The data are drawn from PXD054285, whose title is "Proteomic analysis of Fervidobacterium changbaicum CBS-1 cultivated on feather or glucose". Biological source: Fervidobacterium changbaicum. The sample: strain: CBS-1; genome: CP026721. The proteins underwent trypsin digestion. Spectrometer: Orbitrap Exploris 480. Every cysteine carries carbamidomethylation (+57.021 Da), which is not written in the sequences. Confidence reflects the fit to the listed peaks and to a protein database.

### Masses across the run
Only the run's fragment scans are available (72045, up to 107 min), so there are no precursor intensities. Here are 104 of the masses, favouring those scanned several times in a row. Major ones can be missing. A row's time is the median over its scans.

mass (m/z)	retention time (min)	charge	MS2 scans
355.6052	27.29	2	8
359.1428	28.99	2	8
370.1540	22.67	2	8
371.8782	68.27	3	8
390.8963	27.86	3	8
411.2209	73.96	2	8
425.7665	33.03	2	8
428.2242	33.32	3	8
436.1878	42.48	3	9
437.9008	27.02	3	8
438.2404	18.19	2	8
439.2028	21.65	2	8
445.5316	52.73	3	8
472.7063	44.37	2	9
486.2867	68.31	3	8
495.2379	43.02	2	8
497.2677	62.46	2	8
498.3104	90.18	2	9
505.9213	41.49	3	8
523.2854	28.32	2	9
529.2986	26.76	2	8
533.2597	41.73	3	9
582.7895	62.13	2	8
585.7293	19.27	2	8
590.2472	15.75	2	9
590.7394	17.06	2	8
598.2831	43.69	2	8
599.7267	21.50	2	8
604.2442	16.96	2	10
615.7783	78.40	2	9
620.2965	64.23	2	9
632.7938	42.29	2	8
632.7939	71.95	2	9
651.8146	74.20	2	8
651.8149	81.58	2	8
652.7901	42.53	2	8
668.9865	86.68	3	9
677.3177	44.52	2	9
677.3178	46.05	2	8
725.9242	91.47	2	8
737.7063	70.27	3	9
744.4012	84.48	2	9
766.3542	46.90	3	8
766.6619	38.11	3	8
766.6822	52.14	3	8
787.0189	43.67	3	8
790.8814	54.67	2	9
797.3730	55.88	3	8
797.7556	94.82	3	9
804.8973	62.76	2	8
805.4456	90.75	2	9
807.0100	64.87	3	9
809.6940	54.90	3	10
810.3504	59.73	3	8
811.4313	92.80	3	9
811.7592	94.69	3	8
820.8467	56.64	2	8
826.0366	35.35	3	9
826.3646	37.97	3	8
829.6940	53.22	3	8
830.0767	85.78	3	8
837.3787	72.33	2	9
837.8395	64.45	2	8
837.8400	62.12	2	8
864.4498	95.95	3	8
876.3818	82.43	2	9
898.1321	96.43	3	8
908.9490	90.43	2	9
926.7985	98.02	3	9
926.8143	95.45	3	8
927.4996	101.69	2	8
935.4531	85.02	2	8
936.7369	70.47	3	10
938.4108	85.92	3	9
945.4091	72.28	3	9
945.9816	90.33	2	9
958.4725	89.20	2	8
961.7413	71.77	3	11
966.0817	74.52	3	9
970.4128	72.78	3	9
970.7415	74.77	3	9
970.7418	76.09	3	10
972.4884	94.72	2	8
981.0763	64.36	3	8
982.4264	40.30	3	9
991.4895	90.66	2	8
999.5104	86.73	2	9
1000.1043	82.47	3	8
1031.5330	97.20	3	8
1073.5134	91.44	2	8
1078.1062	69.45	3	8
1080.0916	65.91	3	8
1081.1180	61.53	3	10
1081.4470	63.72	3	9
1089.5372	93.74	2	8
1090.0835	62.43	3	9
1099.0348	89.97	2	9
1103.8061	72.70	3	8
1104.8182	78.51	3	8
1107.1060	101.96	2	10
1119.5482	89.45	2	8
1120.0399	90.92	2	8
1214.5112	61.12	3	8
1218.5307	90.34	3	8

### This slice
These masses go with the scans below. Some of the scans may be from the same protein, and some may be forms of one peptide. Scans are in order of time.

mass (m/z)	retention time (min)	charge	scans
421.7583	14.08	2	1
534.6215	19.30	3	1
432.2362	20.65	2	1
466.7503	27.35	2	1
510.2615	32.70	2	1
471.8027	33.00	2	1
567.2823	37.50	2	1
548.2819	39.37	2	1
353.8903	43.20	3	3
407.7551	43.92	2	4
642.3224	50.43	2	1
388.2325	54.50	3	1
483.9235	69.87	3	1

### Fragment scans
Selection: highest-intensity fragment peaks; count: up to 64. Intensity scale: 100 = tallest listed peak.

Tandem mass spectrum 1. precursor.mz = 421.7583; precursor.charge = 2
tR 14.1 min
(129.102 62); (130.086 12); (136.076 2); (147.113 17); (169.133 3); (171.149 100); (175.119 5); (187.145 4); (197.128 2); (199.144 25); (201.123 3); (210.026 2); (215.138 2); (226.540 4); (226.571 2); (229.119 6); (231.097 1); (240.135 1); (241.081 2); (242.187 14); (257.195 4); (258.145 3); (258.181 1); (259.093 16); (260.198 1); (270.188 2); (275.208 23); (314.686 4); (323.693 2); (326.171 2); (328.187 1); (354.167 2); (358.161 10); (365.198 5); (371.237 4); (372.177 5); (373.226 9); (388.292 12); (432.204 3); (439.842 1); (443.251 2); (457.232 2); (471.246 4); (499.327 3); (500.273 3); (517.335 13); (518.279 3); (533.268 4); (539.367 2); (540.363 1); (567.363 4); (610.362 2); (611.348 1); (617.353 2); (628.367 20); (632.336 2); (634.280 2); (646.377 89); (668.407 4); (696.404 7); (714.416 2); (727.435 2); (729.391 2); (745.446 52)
Ions assigned: -
Putative IDs: not identified

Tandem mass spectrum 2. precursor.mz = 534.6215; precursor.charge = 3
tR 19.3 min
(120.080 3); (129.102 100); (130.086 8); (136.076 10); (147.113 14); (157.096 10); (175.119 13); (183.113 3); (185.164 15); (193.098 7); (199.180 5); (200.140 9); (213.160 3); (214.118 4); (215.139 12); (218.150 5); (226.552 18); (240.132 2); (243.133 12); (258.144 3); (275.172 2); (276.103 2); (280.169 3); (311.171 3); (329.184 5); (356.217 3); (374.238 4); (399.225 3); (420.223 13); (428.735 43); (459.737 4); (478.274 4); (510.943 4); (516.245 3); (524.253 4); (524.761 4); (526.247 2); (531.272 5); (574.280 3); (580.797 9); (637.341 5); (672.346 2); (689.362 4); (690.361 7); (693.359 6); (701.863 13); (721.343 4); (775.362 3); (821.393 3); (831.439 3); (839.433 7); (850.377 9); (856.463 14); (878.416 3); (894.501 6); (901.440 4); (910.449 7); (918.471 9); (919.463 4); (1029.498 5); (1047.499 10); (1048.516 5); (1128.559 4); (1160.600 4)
Ions assigned: 129.102 y1-H2O | 130.086 y1-NH3 | 147.113 y1 | 183.113 b2-NH3 | 200.140 b2 | 258.144 y2-NH3 | 275.172 y2 | 311.171 b3-H2O | 329.184 b3 | 356.217 internal-ELI | 374.238 y3 | 459.737 y8 2+ | 510.943 y13 3+ | 524.253 y9 2+ | 580.797 y10 2+ | 637.341 y11 2+ | 693.359 y12-NH3 2+ | 701.863 y12 2+ | 831.439 y7 | 901.440 y8-NH3 | 918.471 y8 | 1029.498 y9-H2O | 1047.499 y9 | 1160.600 y10
Putative IDs:
#1 AKELIESGERDVQK [almost certain, 99%]
From: Pantothenate synthetase (panC, A0ABX5QSG5)

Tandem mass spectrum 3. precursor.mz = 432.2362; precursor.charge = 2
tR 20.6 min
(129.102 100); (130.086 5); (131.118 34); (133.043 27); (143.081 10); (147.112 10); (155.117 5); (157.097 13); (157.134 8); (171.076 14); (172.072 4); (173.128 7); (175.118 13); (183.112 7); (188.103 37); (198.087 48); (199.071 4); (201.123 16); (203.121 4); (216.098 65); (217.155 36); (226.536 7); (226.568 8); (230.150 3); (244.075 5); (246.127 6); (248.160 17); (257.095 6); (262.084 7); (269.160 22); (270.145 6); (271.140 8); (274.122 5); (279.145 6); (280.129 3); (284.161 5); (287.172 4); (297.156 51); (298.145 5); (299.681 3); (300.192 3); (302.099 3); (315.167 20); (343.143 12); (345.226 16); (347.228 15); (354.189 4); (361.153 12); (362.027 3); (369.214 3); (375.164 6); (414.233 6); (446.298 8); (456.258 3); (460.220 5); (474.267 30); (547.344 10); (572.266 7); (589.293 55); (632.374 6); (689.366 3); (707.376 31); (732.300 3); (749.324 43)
Ions assigned: 129.102 a2 | 130.086 y1-NH3 | 133.043 C(cam) immonium | 147.112 y1 | 157.097 b2 | 230.150 y2-H2O | 248.160 y2 | 300.192 internal-TVV | 343.143 internal-VCT-H2O | 347.228 y3 | 354.189 y6 2+ | 361.153 internal-VCT | 446.298 y4 | 460.220 internal-VCTV | 547.344 y5 | 689.366 y6-H2O | 707.376 y6
Putative IDs:
#1 GVCTVVTK [almost certain, 99%]
From: Pantothenate synthetase (panC, A0ABX5QSG5)

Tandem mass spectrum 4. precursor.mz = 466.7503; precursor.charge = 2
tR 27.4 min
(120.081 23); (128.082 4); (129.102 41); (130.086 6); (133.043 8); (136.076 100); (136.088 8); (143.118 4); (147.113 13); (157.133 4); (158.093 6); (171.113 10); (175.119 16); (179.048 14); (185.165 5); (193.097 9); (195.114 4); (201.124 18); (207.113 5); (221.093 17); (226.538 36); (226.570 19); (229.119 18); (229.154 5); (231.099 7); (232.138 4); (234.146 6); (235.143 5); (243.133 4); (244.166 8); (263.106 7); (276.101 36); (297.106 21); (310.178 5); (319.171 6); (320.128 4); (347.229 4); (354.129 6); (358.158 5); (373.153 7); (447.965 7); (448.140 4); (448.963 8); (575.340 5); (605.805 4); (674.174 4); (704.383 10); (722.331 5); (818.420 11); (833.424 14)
Ions assigned: 129.102 y1-H2O | 130.086 y1-NH3 | 147.113 y1 | 201.124 a2 | 229.119 b2 | 234.146 y2 | 347.229 y3 | 358.158 b3 | 575.340 y5 | 704.383 y6 | 833.424 y7
Putative IDs:
#1 VEEVELSK [almost certain, 99%]
From: Pantothenate synthetase (panC, A0ABX5QSG5)

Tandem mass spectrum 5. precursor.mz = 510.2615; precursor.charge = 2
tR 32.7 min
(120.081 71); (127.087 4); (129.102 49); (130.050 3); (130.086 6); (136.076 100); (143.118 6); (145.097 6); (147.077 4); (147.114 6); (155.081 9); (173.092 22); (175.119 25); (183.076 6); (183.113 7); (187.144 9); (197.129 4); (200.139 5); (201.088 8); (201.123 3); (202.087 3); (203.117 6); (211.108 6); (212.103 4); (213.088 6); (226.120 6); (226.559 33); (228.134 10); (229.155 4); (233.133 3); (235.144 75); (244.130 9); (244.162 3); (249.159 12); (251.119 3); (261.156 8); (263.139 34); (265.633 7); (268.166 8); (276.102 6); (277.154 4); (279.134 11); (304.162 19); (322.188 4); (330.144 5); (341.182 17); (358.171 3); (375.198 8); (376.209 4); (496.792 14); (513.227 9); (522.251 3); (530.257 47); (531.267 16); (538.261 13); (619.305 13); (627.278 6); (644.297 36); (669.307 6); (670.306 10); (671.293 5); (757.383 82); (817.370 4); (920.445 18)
Ions assigned: 136.076 Y immonium | 175.119 y1 | 200.139 internal-LN-CO | 212.103 internal-NP | 228.134 internal-LN | 235.144 a2 | 249.159 internal-YL-CO | 263.139 b2 | 265.633 y4 2+ | 277.154 internal-YL | 304.162 y2 | 513.227 y4-NH3 | 530.257 y4 | 627.278 y5-NH3 | 644.297 y5 | 757.383 y6 | 920.445 y7
Putative IDs:
#1 VYLNPEER [almost certain, 99%]
From: Pantothenate synthetase (panC, A0ABX5QSG5)

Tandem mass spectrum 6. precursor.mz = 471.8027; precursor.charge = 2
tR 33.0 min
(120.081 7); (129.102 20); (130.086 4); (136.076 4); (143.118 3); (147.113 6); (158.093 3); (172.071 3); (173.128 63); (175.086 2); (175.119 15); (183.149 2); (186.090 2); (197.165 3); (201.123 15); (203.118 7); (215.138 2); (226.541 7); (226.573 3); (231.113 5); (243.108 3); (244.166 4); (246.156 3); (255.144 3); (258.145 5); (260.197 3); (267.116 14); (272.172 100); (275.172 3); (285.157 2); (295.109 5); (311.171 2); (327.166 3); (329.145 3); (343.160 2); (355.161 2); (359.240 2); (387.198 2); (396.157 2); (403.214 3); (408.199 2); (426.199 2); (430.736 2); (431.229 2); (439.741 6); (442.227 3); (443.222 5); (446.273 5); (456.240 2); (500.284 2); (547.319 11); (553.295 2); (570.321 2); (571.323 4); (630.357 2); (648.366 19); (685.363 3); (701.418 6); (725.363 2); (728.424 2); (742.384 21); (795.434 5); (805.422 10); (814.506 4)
Ions assigned: 129.102 y1-H2O | 130.086 y1-NH3 | 147.113 y1 | 260.197 y2 | 553.295 b5-NH3 | 570.321 b5 | 701.418 y6 | 814.506 y7
Putative IDs:
#1 KIVNDILK [highly likely, 90%]
From: Pantothenate synthetase (panC, A0ABX5QSG5)
Probably co-isolated: SLGNAIDPR (2+, m/z 471.75): 175.119 y1 | 201.123 b2 | 258.145 b3 | 272.172 y2 | 387.198 y3 | 443.222 b5 | 500.284 y4 | 571.323 y5 | 685.363 y6 | 742.384 y7

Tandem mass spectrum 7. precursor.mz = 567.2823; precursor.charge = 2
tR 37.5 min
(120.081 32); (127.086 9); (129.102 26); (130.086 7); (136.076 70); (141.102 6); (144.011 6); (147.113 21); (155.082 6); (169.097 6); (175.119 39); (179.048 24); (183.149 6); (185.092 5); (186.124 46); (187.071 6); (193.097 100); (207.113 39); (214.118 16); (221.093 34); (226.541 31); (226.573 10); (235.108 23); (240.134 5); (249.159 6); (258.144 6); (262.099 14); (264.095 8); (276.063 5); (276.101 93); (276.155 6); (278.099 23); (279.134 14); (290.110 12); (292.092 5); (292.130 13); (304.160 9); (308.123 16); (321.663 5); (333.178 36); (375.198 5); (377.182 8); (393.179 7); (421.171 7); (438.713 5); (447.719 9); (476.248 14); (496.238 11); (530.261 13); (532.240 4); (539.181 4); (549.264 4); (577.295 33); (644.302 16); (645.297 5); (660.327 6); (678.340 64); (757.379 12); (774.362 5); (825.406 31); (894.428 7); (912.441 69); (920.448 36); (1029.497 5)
Against scan 5, the neutral mass is about 114.04 Da heavier. Recurring here: that scan's y1, y2, y4, y5, y6 and y7. Shifted by that mass: scan 5's b2 to 377.182 (b3 here).
Ions assigned: 136.076 Y immonium | 175.119 y1 | 186.124 a2 | 214.118 b2 | 304.160 y2 | 377.182 b3 | 530.261 y4 | 644.302 y5 | 757.379 y6 | 920.448 y7
Putative IDs:
#1 NVYLNPEER [highly likely, 95%]
From: Pantothenate synthetase (panC, A0ABX5QSG5)

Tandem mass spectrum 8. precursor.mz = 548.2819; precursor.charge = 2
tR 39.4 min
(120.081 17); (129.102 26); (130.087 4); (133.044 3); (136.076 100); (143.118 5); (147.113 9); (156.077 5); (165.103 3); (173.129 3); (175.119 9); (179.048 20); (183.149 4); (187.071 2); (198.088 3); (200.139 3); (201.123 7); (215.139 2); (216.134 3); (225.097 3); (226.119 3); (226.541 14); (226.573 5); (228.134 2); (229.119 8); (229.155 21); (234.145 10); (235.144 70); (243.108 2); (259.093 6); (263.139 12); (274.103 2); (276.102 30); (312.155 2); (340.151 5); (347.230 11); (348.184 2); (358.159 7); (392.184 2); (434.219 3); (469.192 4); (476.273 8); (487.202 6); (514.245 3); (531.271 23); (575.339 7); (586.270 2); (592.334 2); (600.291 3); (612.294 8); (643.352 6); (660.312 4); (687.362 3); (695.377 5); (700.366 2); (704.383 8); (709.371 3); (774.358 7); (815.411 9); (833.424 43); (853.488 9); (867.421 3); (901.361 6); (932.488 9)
Compared with scan 4, this peptide measures about 163.06 Da heavier. The peaks in common include that scan's y1, y2, y3, y5, y6 and y7. Moved by the same mass: that scan's b2 to 392.184 (b3 here).
Ions assigned: 129.102 y1-H2O | 130.087 y1-NH3 | 136.076 Y immonium | 147.113 y1 | 173.129 internal-LS-CO | 201.123 internal-LS | 216.134 y2-H2O | 229.119 internal-VE | 234.145 y2 | 235.144 a2 | 259.093 internal-EE | 263.139 b2 | 340.151 internal-VEE-H2O | 347.230 y3 | 358.159 internal-VEE | 392.184 b3 | 476.273 y4 | 487.202 internal-EEVE | 575.339 y5 | 687.362 y6-NH3 | 704.383 y6 | 815.411 y7-H2O | 833.424 y7 | 932.488 y8
Putative IDs:
#1 YVEEVELSK [almost certain, 99%]
From: Pantothenate synthetase (panC, A0ABX5QSG5)

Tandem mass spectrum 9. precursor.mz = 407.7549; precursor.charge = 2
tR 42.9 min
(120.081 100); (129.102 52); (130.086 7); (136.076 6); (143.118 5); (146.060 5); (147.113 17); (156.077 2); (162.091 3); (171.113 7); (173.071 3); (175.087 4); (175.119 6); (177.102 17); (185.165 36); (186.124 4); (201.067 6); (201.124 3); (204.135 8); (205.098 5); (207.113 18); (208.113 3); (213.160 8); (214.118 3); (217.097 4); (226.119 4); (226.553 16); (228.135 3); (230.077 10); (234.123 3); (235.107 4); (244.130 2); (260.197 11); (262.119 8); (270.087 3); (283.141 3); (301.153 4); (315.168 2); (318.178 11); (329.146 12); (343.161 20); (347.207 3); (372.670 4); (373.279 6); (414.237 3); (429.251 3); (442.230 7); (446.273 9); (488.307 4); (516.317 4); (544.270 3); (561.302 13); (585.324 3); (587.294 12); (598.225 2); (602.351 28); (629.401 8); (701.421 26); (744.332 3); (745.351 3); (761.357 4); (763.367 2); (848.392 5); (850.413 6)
Compared with scan 6, this peptide measures about 128.10 Da lighter. Shared peaks include that scan's y1, y2 and y6. Moved by the same mass: scan 6's b5 to 442.230 (b4 here).
Ions assigned: 129.102 y1-H2O | 130.086 y1-NH3 | 147.113 y1 | 185.165 a2 | 213.160 b2 | 260.197 y2 | 329.146 internal-VND | 343.161 internal-NDI | 373.279 y3 | 414.237 a4 | 442.230 b4 | 488.307 y4 | 585.324 y5-NH3 | 602.351 y5 | 701.421 y6
Putative IDs:
#1 IVNDILK [almost certain, 99%]
From: Pantothenate synthetase (panC, A0ABX5QSG5)

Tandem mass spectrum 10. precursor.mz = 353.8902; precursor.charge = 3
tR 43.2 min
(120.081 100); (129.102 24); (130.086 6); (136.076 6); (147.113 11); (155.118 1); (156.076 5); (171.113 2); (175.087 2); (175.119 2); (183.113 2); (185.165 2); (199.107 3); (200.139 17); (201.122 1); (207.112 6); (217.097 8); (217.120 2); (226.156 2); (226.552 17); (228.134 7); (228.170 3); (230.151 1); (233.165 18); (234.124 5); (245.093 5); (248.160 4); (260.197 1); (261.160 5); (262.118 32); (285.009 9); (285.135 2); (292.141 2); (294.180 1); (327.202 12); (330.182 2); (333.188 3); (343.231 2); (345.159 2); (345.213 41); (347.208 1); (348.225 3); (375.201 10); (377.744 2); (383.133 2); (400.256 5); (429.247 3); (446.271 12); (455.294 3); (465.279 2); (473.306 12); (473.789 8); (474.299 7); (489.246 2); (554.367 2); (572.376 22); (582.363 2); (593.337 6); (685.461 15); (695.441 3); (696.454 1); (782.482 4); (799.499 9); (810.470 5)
Ions assigned: 120.081 F immonium | 129.102 y1-H2O | 130.086 y1-NH3 | 147.113 y1 | 171.113 internal-PT-CO | 199.107 internal-PT | 200.139 internal-NI-CO | 226.156 internal-KP | 228.134 internal-NI | 228.170 internal-VK | 230.151 y2-H2O | 233.165 a2 | 234.124 internal-FN-CO | 248.160 y2 | 261.160 b2 | 262.118 internal-FN | 327.202 y3-H2O | 343.231 y6 2+ | 345.213 y3 | 347.208 a3 | 375.201 b3 | 400.256 y7 2+ | 455.294 y4-H2O | 465.279 y8-NH3 2+ | 473.306 y4 | 473.789 y8 2+ | 554.367 y5-H2O | 572.376 y5 | 685.461 y6 | 782.482 y7-NH3 | 799.499 y7
Putative IDs:
#1 LFNIVKPTK [almost certain, 99%]
From: Pantothenate synthetase (panC, A0ABX5QSG5)

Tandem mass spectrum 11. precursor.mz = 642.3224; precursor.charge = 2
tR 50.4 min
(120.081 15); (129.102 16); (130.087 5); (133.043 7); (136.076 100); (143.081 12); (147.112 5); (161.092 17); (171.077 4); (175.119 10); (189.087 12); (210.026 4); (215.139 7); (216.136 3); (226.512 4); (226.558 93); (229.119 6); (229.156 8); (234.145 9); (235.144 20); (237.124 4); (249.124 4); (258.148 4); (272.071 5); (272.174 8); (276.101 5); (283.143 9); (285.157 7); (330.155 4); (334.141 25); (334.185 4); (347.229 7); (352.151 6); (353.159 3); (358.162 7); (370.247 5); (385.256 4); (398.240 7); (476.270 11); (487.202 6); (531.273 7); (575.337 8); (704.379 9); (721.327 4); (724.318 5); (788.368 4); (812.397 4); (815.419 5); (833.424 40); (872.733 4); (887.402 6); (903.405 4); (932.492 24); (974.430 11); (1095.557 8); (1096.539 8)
Against scan 8, this peptide measures about 188.08 Da heavier. Recurring here: that scan's y1, y2, y3, y4, y5, y6, y7 and y8.
Ions assigned: 129.102 y1-H2O | 130.087 y1-NH3 | 136.076 Y immonium | 147.112 y1 | 161.092 a2 | 171.077 b2-H2O | 189.087 b2 | 216.136 y2-H2O | 229.119 internal-VE | 234.145 y2 | 334.141 b3-H2O | 347.229 y3 | 352.151 b3 | 358.162 internal-VEE | 476.270 y4 | 487.202 internal-EEVE | 575.337 y5 | 704.379 y6 | 815.419 y7-H2O | 833.424 y7 | 932.492 y8 | 1095.557 y9
Putative IDs:
#1 STYVEEVELSK [almost certain, 99%]
From: Pantothenate synthetase (panC, A0ABX5QSG5)

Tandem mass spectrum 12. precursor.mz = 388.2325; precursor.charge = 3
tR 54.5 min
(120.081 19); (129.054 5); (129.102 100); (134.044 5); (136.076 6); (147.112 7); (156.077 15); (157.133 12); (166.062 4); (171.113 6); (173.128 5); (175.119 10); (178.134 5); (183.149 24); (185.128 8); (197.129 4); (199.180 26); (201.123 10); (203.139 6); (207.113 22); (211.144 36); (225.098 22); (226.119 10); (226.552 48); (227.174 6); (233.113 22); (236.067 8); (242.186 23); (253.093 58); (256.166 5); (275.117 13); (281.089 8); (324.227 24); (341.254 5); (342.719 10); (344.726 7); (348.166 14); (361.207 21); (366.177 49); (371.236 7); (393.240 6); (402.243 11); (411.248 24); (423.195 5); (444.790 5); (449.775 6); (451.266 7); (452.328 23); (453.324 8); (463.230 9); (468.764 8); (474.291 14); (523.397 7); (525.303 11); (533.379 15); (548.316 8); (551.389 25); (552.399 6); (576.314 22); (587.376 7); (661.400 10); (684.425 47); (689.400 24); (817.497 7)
Ions assigned: 134.044 y1 | 199.180 a2 | 227.174 b2 | 233.113 y2 | 324.227 internal-PLL | 341.254 internal-LKV | 342.719 y6 2+ | 361.207 y3 | 366.177 internal-LDH | 402.243 y7-H2O 2+ | 411.248 y7 2+ | 463.230 internal-LDHP | 468.764 y8 2+ | 474.291 y4 | 525.303 y9 2+ | 548.316 a5 | 551.389 internal-PLLKV | 576.314 b5 | 587.376 y5 | 661.400 a6 | 684.425 y6 | 689.400 b6
Putative IDs:
#1 ILDHPLLKVD [almost certain, 99%]
From: Pantothenate synthetase (panC, A0ABX5QSG5)

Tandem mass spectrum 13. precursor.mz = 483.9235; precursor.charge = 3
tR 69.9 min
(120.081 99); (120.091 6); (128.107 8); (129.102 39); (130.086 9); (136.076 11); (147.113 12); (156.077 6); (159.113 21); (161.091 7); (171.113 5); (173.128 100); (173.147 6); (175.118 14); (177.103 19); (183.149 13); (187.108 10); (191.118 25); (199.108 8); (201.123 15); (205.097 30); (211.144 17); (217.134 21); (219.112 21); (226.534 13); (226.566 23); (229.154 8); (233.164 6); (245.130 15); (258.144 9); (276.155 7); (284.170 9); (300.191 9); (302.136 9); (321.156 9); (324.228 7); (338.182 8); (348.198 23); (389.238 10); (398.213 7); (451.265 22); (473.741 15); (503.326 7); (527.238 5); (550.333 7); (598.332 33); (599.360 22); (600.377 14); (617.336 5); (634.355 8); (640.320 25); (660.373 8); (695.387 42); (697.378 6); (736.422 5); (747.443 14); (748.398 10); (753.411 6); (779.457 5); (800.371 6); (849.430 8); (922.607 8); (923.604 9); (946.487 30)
Ions assigned: 120.081 F immonium | 129.102 y1-H2O | 130.086 y1-NH3 | 136.076 Y immonium | 147.113 y1 | 173.128 a2 | 201.123 b2 | 258.144 b3 | 284.170 y2 | 398.213 y10 3+ | 473.741 y8 2+ | 617.336 y5 | 849.430 y7 | 946.487 y8
Putative IDs:
#1 SIGFVPTMGYLHK [almost certain, 99%]
From: Pantothenate synthetase (panC, A0ABX5QSG5)

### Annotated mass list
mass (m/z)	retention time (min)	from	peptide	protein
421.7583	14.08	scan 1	unknown	-
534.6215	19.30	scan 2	AKELIESGERDVQK	panC
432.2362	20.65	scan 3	GVCTVVTK	panC
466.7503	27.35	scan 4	VEEVELSK	panC
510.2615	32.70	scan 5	VYLNPEER	panC
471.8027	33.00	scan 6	KIVNDILK	panC
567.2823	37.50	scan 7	NVYLNPEER	panC
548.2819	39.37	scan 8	YVEEVELSK	panC
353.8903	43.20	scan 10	LFNIVKPTK	panC
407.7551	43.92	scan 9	IVNDILK	panC
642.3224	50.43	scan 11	STYVEEVELSK	panC
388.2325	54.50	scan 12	ILDHPLLKVD	panC
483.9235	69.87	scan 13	SIGFVPTMGYLHK	panC

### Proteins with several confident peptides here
- Scans 2, 3, 4, 5, 6, 7, 8, 9, 10, 11, 12 and 13: 12 peptides of Pantothenate synthetase (panC, A0ABX5QSG5). These scans cover residues 12-19, 23-35, 104-114, 127-143, 188-196, 209-222 and 230-239 of its 280 residues.